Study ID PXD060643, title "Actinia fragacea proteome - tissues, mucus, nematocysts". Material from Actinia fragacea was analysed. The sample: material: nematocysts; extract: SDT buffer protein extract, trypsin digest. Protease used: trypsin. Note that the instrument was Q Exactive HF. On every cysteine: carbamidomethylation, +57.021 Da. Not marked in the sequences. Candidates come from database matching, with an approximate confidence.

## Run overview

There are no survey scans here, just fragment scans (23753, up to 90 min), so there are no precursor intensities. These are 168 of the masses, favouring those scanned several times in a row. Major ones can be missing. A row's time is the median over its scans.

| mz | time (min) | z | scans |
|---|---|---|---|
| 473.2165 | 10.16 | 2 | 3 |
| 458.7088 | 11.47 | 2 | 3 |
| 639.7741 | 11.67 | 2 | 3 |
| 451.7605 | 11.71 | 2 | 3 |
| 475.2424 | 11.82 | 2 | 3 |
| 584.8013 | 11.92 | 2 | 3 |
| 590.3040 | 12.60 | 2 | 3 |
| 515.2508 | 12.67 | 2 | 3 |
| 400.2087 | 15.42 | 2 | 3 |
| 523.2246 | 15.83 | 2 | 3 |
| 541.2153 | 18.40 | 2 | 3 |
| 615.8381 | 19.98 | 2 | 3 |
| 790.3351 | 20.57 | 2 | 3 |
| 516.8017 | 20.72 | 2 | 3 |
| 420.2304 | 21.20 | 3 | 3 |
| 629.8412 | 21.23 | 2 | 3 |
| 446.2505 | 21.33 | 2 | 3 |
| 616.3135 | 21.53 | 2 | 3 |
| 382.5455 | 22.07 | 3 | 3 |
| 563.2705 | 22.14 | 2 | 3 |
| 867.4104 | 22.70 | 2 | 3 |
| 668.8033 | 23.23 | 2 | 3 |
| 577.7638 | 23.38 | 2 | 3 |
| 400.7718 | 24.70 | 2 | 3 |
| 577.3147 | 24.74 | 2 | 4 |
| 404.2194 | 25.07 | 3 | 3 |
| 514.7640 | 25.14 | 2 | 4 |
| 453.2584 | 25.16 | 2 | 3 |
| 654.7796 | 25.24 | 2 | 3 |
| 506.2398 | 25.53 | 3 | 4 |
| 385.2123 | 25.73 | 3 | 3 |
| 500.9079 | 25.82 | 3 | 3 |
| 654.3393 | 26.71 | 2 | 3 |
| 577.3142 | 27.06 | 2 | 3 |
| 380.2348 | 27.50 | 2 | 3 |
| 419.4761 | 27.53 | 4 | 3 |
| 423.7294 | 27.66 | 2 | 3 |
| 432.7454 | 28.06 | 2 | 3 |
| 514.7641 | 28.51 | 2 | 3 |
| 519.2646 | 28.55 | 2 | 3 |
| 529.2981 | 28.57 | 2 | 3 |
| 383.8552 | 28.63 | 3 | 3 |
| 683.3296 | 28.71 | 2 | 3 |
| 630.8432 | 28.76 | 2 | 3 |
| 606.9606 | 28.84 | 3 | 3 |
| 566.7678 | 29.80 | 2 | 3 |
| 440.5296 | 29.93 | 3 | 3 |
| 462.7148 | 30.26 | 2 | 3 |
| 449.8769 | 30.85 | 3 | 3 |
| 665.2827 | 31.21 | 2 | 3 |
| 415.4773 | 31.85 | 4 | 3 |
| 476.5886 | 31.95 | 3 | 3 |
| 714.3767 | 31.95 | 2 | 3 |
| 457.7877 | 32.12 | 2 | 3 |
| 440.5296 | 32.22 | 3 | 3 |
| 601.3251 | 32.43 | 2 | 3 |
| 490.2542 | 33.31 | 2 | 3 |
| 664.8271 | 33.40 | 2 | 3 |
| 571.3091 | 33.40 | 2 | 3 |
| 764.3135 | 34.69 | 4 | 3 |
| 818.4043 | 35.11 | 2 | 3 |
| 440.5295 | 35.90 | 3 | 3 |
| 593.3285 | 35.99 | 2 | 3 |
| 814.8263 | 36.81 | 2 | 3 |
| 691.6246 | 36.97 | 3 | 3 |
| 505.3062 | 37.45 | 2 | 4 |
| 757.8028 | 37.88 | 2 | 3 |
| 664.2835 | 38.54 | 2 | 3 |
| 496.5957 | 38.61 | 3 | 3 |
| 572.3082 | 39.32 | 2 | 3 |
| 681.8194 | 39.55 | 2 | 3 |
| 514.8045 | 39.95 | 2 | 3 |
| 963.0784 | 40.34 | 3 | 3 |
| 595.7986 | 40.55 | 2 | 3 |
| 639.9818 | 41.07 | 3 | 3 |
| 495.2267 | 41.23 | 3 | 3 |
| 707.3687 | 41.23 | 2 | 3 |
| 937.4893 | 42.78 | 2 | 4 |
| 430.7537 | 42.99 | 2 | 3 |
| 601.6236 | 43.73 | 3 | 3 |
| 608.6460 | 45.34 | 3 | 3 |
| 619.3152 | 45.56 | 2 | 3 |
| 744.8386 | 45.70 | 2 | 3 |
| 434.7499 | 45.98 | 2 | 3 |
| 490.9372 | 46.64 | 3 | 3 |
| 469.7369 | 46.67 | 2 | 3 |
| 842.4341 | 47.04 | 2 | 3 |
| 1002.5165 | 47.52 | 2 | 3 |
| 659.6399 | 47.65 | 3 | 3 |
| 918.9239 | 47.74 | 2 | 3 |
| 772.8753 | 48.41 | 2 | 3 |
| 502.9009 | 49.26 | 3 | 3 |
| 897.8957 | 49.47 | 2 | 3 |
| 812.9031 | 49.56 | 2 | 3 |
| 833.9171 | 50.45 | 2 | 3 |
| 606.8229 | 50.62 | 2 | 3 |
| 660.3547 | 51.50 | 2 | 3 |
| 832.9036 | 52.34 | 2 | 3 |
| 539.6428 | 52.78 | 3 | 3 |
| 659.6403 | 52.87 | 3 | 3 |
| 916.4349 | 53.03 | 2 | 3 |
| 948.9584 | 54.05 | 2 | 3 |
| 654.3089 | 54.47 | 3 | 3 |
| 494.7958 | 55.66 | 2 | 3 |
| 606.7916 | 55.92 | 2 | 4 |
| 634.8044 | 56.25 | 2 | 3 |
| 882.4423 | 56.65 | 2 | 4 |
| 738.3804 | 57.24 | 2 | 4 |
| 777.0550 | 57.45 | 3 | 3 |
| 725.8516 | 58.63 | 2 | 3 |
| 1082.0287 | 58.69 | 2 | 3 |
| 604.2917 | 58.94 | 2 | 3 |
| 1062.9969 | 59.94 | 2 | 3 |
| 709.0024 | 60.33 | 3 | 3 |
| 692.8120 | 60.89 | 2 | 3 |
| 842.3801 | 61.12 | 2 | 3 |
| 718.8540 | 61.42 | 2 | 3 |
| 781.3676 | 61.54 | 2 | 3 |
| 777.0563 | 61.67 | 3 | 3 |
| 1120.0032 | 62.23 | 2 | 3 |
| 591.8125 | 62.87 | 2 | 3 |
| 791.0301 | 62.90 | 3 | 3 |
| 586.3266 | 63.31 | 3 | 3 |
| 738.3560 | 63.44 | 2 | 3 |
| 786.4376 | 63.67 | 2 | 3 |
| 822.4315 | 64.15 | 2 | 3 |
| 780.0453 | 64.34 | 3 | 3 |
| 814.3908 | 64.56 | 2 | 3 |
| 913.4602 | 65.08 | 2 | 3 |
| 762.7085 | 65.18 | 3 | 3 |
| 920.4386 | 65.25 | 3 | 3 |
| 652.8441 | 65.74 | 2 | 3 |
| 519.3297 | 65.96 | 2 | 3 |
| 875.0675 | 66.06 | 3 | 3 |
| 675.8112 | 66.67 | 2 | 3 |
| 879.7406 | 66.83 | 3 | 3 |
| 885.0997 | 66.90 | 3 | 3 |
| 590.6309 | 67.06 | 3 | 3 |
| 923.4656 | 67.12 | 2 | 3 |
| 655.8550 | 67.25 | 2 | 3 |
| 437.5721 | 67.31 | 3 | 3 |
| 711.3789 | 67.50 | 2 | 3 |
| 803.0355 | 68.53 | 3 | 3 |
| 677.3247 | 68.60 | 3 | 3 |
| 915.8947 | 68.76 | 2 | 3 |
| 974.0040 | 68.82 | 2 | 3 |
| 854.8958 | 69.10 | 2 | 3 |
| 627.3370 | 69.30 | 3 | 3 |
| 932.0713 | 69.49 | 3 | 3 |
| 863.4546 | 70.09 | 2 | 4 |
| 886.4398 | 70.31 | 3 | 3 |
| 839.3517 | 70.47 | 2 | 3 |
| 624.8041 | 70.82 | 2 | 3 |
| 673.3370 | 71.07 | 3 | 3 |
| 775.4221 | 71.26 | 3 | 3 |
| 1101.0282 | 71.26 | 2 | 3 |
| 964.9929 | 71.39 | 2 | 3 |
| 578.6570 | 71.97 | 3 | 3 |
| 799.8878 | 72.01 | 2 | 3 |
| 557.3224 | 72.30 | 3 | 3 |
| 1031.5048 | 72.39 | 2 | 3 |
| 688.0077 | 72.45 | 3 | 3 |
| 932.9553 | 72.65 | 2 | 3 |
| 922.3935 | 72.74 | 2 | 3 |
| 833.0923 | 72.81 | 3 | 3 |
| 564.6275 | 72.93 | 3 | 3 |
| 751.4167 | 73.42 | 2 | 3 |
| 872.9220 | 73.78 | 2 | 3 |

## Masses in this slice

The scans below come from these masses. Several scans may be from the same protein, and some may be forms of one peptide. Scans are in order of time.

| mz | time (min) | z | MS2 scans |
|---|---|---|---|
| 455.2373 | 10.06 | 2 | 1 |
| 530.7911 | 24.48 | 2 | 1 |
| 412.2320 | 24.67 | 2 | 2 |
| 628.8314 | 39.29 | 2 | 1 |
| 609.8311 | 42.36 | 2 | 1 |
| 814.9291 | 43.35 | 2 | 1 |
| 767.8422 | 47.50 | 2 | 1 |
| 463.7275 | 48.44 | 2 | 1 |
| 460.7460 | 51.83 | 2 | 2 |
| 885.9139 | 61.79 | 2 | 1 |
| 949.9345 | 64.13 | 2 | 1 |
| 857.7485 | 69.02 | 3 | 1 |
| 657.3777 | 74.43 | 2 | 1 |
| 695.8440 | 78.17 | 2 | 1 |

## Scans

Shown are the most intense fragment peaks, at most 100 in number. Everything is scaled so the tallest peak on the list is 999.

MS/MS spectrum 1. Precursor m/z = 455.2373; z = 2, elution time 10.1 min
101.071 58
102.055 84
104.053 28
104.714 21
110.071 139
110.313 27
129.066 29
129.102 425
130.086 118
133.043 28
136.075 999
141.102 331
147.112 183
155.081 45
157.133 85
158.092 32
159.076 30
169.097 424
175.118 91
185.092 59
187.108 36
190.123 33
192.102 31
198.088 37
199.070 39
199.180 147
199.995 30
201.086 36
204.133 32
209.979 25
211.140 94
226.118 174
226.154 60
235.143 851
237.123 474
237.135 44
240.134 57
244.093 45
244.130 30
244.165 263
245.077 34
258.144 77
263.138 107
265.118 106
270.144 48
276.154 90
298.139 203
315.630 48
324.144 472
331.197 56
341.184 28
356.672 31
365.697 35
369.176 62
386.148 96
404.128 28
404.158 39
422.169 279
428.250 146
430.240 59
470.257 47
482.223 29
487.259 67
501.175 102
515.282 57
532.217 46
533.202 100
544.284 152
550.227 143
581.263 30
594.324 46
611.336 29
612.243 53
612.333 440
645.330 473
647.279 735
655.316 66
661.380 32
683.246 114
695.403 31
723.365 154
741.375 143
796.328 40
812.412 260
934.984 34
Sequence: PAEPSPSPK - 0.99
Source protein: Uncharacterized protein LOC116288480 isoform X1 (LOC116288480, A0A6P8H6L8, Actinia tenebrosa)
Annotated peaks:
- 102.055: imm E
- 129.102: y1-H2O
- 130.086: y1-NH3
- 141.102: a2
- 147.112: y1
- 169.097: b2
- 226.154: y2-H2O
- 244.165: y2
- 258.144: y5^2
- 270.144: a3
- 298.139: b3
- 331.197: y3
- 369.176: internal PSPS
- 428.250: y4
- 482.223: b5
- 515.282: y5
- 594.324: y6-H2O
- 612.333: y6
- 723.365: y7-H2O
- 741.375: y7
- 812.412: y8

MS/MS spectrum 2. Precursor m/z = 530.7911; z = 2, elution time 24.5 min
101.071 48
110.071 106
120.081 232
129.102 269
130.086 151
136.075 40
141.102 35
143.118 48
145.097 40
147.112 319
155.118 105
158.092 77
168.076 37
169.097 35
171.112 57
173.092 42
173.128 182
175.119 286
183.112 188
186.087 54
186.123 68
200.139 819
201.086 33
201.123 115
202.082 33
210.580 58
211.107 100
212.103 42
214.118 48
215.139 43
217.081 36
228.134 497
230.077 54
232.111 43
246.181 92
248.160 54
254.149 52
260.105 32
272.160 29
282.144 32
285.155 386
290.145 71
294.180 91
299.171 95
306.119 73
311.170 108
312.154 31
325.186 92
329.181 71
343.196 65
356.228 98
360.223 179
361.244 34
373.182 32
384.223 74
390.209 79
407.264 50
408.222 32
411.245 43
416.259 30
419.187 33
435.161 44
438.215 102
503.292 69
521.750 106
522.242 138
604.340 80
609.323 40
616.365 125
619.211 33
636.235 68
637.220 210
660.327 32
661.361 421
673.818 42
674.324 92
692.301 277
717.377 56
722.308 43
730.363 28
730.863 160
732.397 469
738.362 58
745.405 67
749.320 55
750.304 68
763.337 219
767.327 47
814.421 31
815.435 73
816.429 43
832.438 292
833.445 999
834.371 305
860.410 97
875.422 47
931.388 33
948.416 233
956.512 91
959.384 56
Sequence: NLTAGTLSQR - 0.99
Source protein: 26S proteasome non-ATPase regulatory subunit 7 (LOC116298975, A0A6P8I663, Actinia tenebrosa)
Annotated peaks:
- 101.071: imm Q
- 158.092: y1-NH3
- 175.119: y1
- 200.139: a2
- 211.107: b2-NH3
- 228.134: b2
- 254.149: internal GTL-H2O
- 272.160: internal GTL
- 311.170: b3-H2O
- 312.154: b3-NH3
- 329.181: b3
- 343.196: internal LTAG
- 373.182: y3-NH3
- 390.209: y3
- 408.222: y8-H2O^2
- 503.292: y4
- 604.340: y5
- 661.361: y6
- 732.397: y7
- 815.435: y8-H2O
- 833.445: y8

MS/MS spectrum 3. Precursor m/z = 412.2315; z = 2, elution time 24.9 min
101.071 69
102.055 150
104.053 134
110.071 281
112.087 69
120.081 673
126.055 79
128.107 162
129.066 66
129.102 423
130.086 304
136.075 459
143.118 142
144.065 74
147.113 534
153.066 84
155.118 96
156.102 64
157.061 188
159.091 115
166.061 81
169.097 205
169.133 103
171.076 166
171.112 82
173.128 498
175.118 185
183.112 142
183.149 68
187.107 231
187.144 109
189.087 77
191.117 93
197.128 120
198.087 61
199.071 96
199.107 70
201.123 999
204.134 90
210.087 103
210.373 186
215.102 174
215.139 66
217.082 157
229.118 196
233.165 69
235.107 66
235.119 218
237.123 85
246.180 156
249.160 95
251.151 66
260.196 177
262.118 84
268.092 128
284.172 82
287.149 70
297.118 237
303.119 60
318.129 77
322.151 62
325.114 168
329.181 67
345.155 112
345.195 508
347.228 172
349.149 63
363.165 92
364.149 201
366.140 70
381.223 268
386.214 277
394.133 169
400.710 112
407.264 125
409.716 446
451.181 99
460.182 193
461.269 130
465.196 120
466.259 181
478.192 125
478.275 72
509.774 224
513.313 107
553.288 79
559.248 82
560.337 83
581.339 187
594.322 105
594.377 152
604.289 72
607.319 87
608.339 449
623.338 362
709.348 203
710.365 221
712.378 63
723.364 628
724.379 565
Sequence: VTSEFIK - 0.65
Source protein: Uncharacterized protein LOC116300244 (LOC116300244, A0A6P8IA23, Actinia tenebrosa), if the peptide is right
Annotated peaks:
- 102.055: imm E
- 120.081: imm F
- 129.102: y1-H2O
- 130.086: y1-NH3
- 147.113: y1
- 173.128: a2
- 183.112: b2-H2O
- 201.123: b2
- 260.196: y2
- 318.129: internal TSE
- 364.149: internal SEF
- 407.264: y3
- 465.196: internal TSEF
- 623.338: y5
- 724.379: y6

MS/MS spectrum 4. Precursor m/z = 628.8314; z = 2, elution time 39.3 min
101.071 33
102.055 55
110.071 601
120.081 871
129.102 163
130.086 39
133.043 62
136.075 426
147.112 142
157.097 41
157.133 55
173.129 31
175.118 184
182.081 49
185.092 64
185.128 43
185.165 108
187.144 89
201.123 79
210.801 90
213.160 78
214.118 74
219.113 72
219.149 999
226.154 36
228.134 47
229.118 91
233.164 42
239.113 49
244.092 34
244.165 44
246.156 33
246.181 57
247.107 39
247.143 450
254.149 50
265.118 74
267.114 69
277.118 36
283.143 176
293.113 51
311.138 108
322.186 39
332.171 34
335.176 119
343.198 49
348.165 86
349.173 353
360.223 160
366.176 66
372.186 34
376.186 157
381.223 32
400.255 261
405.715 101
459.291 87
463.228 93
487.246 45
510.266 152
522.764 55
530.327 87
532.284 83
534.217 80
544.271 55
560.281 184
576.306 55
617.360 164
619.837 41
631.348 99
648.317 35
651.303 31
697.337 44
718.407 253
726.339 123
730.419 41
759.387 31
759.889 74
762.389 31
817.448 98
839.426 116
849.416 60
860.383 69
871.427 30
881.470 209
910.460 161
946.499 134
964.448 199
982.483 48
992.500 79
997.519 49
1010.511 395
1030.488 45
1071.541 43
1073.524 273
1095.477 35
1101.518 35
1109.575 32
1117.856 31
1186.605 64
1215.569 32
Sequence: FVEYTSAVNVK - 0.99
Source protein: Aldehyde dehydrogenase family 16 member A1-like (LOC116293681, A0A6P8HMS7, Actinia tenebrosa)
Annotated peaks:
- 102.055: imm E
- 120.081: imm F
- 129.102: y1-H2O
- 130.086: y1-NH3
- 136.075: imm Y
- 147.112: y1
- 201.123: internal VE-CO
- 214.118: internal VN
- 219.149: a2
- 229.118: internal VE
- 246.181: y2
- 247.107: internal YT-H2O
- 247.143: b2
- 265.118: internal YT
- 293.113: internal EY
- 343.198: y3-NH3
- 360.223: y3
- 372.186: internal SAVN
- 376.186: b3
- 459.291: y4
- 530.327: y5
- 617.360: y6
- 718.407: y7
- 881.470: y8
- 992.500: y9-H2O
- 1010.511: y9
- 1109.575: y10

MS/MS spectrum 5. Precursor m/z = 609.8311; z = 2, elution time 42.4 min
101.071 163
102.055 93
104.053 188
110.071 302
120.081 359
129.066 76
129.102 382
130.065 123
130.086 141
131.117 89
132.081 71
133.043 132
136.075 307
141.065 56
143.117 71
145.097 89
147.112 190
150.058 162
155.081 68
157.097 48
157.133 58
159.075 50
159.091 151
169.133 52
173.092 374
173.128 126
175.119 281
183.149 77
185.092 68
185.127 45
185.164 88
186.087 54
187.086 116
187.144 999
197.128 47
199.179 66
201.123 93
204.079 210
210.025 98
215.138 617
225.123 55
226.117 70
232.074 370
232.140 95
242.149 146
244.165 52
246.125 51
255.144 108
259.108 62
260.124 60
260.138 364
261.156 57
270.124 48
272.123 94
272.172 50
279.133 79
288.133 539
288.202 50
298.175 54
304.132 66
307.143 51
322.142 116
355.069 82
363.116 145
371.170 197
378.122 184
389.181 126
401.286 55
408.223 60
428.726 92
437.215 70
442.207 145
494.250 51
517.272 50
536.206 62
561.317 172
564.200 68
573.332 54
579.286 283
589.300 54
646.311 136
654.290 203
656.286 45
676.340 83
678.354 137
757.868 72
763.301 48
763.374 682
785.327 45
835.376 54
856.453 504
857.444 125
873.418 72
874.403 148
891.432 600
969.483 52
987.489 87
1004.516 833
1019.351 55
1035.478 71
Sequence: TIIQSDCIIR - 0.99
Source protein: Dynactin subunit 5 (LOC116298908, A0A6P8I5Y2, Actinia tenebrosa)
Annotated peaks:
- 101.071: imm Q
- 133.043: imm C(cam)
- 175.119: y1
- 187.144: a2
- 197.128: b2-H2O
- 215.138: b2
- 288.202: y2
- 401.286: y3
- 437.215: y7-H2O^2
- 494.250: y8-NH3^2
- 561.317: y4
- 676.340: y5
- 763.374: y6
- 873.418: y7-H2O
- 874.403: y7-NH3
- 891.432: y7
- 987.489: y8-NH3
- 1004.516: y8

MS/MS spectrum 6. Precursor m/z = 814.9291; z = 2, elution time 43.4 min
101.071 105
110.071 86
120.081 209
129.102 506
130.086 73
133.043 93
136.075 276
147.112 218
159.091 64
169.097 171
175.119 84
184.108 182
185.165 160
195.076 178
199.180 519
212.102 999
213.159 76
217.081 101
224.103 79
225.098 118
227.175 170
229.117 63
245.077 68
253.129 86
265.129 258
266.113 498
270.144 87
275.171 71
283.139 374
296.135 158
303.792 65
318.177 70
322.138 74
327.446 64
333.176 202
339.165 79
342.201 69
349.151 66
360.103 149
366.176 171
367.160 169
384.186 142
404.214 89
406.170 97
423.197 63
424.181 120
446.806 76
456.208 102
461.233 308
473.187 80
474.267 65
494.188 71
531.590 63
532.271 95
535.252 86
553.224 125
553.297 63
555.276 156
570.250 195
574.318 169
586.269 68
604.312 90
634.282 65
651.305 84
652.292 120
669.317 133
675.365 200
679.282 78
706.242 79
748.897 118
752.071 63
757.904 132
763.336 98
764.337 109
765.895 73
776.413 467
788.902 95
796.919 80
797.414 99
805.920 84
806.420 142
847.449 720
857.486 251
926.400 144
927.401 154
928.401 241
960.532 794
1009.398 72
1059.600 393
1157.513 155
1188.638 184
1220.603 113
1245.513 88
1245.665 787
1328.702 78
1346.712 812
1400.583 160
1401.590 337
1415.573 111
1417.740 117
Sequence: no peptide assigned

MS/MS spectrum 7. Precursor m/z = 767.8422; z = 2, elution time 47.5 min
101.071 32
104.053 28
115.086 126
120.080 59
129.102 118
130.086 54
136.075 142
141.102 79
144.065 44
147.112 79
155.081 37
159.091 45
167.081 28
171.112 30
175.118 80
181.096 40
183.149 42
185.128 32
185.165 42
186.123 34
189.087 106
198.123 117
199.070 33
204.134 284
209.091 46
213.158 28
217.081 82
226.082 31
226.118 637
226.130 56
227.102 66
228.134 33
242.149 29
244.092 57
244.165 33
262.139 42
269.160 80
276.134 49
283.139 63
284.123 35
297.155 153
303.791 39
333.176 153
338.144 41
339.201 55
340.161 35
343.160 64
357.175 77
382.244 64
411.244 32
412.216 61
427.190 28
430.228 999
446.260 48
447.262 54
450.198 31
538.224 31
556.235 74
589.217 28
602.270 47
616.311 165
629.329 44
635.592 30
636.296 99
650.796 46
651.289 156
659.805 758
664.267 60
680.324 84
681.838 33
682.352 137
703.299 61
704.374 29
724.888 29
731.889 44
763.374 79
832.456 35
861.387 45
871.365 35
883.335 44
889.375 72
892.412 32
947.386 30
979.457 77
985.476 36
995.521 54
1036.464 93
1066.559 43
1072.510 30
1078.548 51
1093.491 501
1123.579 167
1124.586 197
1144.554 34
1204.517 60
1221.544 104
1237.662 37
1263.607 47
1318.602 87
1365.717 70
Sequence: DTPQGGSEFWPEGK - 0.99
Source protein: Uncharacterized protein LOC116300244 (LOC116300244, A0A6P8IA23, Actinia tenebrosa)
Annotated peaks:
- 101.071: imm Q
- 120.080: imm F
- 129.102: y1-H2O
- 130.086: y1-NH3
- 147.112: y1
- 159.091: imm W
- 186.123: y2-H2O
- 189.087: a2
- 198.123: internal PQ-CO
- 199.070: b2-H2O
- 204.134: y2
- 209.091: internal PE-H2O
- 217.081: b2
- 226.118: internal PQ
- 227.102: internal PE
- 283.139: internal PQG
- 284.123: internal PEG
- 333.176: y3
- 340.161: internal PQGG
- 412.216: y4-H2O
- 427.190: internal PQGGS
- 430.228: y4
- 538.224: b6-H2O
- 556.235: b6
- 602.270: y11-H2O^2
- 616.311: y5
- 650.796: y12-H2O^2
- 651.289: y12-NH3^2
- 659.805: y12^2
- 763.374: y6
- 892.412: y7
- 979.457: y8
- 1036.464: y9
- 1093.491: y10
- 1204.517: y11-NH3
- 1221.544: y11
- 1318.602: y12

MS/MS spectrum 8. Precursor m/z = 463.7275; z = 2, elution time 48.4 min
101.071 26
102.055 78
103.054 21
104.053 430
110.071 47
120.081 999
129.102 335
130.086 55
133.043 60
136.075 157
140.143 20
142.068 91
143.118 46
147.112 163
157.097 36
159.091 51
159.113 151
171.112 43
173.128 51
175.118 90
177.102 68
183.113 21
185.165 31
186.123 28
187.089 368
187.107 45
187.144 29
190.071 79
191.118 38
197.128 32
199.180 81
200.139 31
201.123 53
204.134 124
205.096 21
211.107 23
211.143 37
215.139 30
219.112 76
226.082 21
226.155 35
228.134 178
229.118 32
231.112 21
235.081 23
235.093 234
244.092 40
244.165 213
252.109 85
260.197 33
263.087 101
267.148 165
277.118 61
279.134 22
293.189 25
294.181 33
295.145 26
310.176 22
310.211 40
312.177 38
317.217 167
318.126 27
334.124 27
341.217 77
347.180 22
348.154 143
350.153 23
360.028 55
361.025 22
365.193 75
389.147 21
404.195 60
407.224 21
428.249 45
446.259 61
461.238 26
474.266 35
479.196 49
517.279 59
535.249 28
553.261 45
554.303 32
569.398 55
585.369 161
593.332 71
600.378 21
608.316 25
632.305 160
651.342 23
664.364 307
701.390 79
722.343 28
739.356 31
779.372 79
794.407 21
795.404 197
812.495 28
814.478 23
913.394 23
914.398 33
Sequence: MMAFELGK - 0.99
Source protein: D-erythrulose reductase-like (LOC116308642, A0A6P8J5K9, Actinia tenebrosa)
Annotated peaks:
- 102.055: imm E
- 104.053: imm M
- 120.081: imm F
- 129.102: y1-H2O
- 130.086: y1-NH3
- 147.112: y1
- 186.123: y2-H2O
- 187.107: y2-NH3
- 204.134: y2
- 235.093: a2
- 263.087: b2
- 317.217: y3
- 334.124: b3
- 348.154: internal AFE
- 350.153: internal MAF
- 428.249: y4-H2O
- 446.259: y4
- 461.238: internal AFEL
- 479.196: internal MAFE
- 593.332: y5
- 664.364: y6
- 795.404: y7

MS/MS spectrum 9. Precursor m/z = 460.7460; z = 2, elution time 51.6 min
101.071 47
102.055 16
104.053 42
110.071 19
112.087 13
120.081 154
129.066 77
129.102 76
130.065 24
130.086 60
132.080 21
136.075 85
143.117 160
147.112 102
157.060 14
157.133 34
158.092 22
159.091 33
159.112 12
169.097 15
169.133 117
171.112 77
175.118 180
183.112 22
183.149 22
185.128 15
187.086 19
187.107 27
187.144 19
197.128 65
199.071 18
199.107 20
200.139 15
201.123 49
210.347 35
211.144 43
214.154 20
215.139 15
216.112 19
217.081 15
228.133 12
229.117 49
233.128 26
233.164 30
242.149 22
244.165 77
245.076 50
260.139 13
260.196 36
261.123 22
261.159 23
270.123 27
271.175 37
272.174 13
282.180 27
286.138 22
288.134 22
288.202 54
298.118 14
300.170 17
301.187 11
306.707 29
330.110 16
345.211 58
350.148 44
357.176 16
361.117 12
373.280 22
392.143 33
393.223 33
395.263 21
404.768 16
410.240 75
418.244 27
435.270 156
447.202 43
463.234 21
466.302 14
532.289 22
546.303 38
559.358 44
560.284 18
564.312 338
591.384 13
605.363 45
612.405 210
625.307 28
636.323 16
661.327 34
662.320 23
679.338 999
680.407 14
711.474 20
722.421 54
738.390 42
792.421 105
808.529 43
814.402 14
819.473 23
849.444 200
Sequence: no reliable match

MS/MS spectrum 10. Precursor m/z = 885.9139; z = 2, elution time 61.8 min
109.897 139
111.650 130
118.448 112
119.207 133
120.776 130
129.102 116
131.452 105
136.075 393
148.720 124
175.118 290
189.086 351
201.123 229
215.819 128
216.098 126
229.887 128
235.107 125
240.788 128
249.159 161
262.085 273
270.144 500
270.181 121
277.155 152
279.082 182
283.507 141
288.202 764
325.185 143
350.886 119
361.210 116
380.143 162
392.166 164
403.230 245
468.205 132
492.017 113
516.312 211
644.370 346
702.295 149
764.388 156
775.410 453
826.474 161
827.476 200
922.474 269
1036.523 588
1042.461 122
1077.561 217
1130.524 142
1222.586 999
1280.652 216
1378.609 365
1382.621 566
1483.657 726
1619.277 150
Sequence: TSVTCGENFMQIDLR - 0.99
Source protein: Deleted in malignant brain tumors 1 protein-like (LOC116287751, A0A6P8HC91, Actinia tenebrosa)
Annotated peaks:
- 175.118: y1
- 189.086: b2
- 201.123: internal VT
- 262.085: internal TC
- 270.144: b3-H2O
- 288.202: y2
- 403.230: y3
- 516.312: y4
- 644.370: y5
- 775.410: y6
- 922.474: y7
- 1036.523: y8
- 1222.586: y10
- 1382.621: y11
- 1483.657: y12

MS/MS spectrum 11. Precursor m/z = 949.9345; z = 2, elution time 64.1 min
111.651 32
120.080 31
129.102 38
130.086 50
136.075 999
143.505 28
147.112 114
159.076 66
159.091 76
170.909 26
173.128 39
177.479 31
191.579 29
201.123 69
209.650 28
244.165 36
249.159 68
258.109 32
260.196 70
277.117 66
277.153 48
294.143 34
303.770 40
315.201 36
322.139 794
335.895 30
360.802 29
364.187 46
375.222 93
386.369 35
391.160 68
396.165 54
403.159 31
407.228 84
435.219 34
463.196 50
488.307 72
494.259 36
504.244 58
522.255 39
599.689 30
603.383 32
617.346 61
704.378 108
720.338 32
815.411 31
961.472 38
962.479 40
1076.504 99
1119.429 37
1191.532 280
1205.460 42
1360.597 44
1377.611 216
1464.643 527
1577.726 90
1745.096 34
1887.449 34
Sequence: TGYISWDDEQSELDLK - 0.99
Source protein: Uncharacterized protein LOC116300244 (LOC116300244, A0A6P8IA23, Actinia tenebrosa)
Annotated peaks:
- 129.102: y1-H2O
- 130.086: y1-NH3
- 136.075: imm Y
- 147.112: y1
- 159.076: b2
- 159.091: imm W
- 173.128: internal IS-CO
- 201.123: internal IS
- 249.159: internal YI-CO
- 258.109: internal EQ
- 260.196: y2
- 277.153: internal YI
- 294.143: a3
- 322.139: b3
- 364.187: internal YIS
- 375.222: y3
- 407.228: a4
- 435.219: b4
- 488.307: y4
- 494.259: a5
- 504.244: b5-H2O
- 522.255: b5
- 617.346: y5
- 704.378: y6
- 815.411: y7-NH3
- 961.472: y8
- 962.479: y8 isotope
- 1076.504: y9
- 1191.532: y10
- 1360.597: y11-NH3
- 1377.611: y11
- 1464.643: y12
- 1577.726: y13

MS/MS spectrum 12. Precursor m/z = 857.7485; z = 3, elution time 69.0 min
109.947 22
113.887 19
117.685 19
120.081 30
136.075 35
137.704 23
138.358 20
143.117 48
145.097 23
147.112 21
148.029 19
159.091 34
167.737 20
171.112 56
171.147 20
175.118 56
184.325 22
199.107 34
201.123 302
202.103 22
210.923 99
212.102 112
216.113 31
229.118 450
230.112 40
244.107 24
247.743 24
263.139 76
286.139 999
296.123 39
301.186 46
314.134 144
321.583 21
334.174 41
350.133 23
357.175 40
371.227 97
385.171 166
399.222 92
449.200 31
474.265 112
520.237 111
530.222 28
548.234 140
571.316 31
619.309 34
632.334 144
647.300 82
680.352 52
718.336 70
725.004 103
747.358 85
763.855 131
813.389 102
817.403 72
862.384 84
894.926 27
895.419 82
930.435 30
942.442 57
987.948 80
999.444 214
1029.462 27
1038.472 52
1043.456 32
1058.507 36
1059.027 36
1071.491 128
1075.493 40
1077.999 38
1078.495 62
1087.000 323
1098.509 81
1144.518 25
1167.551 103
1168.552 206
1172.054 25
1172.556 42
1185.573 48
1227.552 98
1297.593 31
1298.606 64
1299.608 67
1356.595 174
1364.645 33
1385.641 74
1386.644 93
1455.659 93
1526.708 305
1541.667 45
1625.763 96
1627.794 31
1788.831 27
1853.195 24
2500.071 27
Sequence: DLGLPTDAYVAVEEVHDDGTPTTR - 0.99
Source protein: 26S proteasome non-ATPase regulatory subunit 7 (LOC116298975, A0A6P8I663, Actinia tenebrosa)
Annotated peaks:
- 136.075: imm Y
- 143.117: internal LG-CO
- 171.112: internal LG
- 175.118: y1
- 199.107: internal PT
- 201.123: a2
- 229.118: b2
- 263.139: internal YV
- 286.139: b3
- 296.123: internal PTD-H2O
- 314.134: internal PTD
- 334.174: internal AYV
- 350.133: internal DAY
- 357.175: internal GTPT
- 371.227: a4
- 385.171: internal PTDA
- 399.222: b4
- 449.200: internal DAYV
- 474.265: y4
- 548.234: internal PTDAY
- 632.334: y6
- 647.300: internal PTDAYV
- 747.358: y7
- 763.855: y14^2
- 813.389: y15^2
- 862.384: y8
- 894.926: y16^2
- 930.435: y17^2
- 987.948: y18^2
- 999.444: y9
- 1029.462: y19-H2O^2
- 1038.472: y19^2
- 1077.999: y20-H2O^2
- 1078.495: y20-NH3^2
- 1087.000: y20^2
- 1098.509: y10
- 1172.054: y22^2
- 1172.556: y22^2 isotope
- 1227.552: y11
- 1356.595: y12
- 1455.659: y13
- 1526.708: y14
- 1625.763: y15
- 1788.831: y16

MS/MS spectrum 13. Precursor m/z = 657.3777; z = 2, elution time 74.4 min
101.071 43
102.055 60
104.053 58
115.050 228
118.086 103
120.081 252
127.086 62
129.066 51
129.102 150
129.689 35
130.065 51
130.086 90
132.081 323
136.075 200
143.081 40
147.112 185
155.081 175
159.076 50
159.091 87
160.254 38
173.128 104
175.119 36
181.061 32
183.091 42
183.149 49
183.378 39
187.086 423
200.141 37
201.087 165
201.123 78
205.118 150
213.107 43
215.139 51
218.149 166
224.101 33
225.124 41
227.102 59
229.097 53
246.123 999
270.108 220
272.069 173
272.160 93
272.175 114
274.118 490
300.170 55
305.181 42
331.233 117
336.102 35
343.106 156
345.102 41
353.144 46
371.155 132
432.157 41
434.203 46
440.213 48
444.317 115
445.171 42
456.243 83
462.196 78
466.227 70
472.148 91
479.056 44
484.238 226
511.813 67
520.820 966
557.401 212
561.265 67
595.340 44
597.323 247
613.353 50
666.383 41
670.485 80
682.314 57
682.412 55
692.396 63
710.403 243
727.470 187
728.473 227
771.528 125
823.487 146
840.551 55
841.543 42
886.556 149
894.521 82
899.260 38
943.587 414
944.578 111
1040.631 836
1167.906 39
Sequence: SWPGDTIILLAK - 0.99
Source protein: Uncharacterized protein LOC116293578 (LOC116293578, A0A6P8HWC7, Actinia tenebrosa)
Annotated peaks:
- 127.086: internal PG-CO
- 129.102: y1-H2O
- 130.086: y1-NH3
- 147.112: y1
- 155.081: internal PG
- 159.091: imm W
- 200.141: y2-H2O
- 201.123: y2-NH3
- 215.139: internal TI
- 218.149: y2
- 246.123: a2
- 270.108: internal PGD
- 274.118: b2
- 331.233: y3
- 371.155: internal PGDT
- 444.317: y4
- 484.238: internal PGDTI
- 511.813: y10-H2O^2
- 520.820: y10^2
- 557.401: y5
- 597.323: internal PGDTII
- 670.485: y6
- 771.528: y7
- 886.556: y8
- 943.587: y9
- 1040.631: y10

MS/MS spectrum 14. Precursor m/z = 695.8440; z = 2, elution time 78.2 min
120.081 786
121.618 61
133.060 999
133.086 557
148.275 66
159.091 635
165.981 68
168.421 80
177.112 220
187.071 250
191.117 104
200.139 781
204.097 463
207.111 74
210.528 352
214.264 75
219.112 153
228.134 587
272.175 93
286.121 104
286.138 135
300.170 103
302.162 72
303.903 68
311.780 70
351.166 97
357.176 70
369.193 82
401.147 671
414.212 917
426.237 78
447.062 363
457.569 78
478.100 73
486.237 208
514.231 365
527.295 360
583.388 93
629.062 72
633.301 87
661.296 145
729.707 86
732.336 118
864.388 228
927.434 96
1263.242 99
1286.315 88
Sequence: NIWLPMGDIFAN - 0.99
Source protein: Aldehyde dehydrogenase family 16 member A1-like (LOC116293681, A0A6P8HMS7, Actinia tenebrosa)
Annotated peaks:
- 120.081: imm F
- 133.060: y1
- 159.091: imm W
- 187.071: y2-NH3
- 191.117: internal FA-CO
- 200.139: a2
- 204.097: y2
- 219.112: internal FA
- 228.134: b2
- 272.175: internal IW-CO
- 286.121: internal PMG
- 286.138: internal GDI
- 300.170: internal IW
- 351.166: y3
- 401.147: internal PMGD
- 414.212: b3
- 514.231: internal PMGDI
- 527.295: b4
- 661.296: internal PMGDIF
- 864.388: y8
- 927.434: b8

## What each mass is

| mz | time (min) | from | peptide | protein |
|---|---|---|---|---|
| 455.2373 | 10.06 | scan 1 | PAEPSPSPK | Uncharacterized protein LOC116288480 isoform X1 (A0A6P8H6L8) |
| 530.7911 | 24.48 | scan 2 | NLTAGTLSQR | 26S proteasome non-ATPase regulatory subunit 7 (A0A6P8I663) |
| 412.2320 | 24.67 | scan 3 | VTSEFIK (uncertain) | Uncharacterized protein LOC116300244 (A0A6P8IA23), if the peptide is right |
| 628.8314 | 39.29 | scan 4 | FVEYTSAVNVK | Aldehyde dehydrogenase family 16 member A1-like (A0A6P8HMS7) |
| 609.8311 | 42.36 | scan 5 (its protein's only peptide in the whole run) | TIIQSDCIIR | Dynactin subunit 5 (A0A6P8I5Y2) (rests on one peptide) |
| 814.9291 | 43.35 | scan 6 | unlabelled | - |
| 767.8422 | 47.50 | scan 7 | DTPQGGSEFWPEGK | Uncharacterized protein LOC116300244 (A0A6P8IA23) |
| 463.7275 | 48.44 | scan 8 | MMAFELGK | D-erythrulose reductase-like (A0A6P8J5K9) |
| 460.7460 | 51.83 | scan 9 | unlabelled | - |
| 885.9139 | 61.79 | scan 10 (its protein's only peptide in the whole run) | TSVTCGENFMQIDLR | Deleted in malignant brain tumors 1 protein-like (A0A6P8HC91) (rests on one peptide) |
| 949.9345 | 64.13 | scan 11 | TGYISWDDEQSELDLK | Uncharacterized protein LOC116300244 (A0A6P8IA23) |
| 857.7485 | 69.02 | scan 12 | DLGLPTDAYVAVEEVHDDGTPTTR | 26S proteasome non-ATPase regulatory subunit 7 (A0A6P8I663) |
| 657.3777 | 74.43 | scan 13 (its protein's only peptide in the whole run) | SWPGDTIILLAK | Uncharacterized protein LOC116293578 (A0A6P8HWC7) (rests on one peptide) |
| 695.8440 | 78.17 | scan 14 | NIWLPMGDIFAN | Aldehyde dehydrogenase family 16 member A1-like (A0A6P8HMS7) |

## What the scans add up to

- Scans 2 and 12: 2 peptides of 26S proteasome non-ATPase regulatory subunit 7 (LOC116298975, A0A6P8I663, Actinia tenebrosa). These scans cover residues 132-155 and 183-192 of its 326 residues.
- Scans 4 and 14: 2 peptides of Aldehyde dehydrogenase family 16 member A1-like (LOC116293681, A0A6P8HMS7, Actinia tenebrosa). These scans cover residues 794-804 and 836-847 of its 847 residues.
- Scans 7 and 11: 2 peptides of Uncharacterized protein LOC116300244 (LOC116300244, A0A6P8IA23, Actinia tenebrosa). These scans cover residues 86-99 and 114-129 of its 301 residues. Scan 3 may belong here too.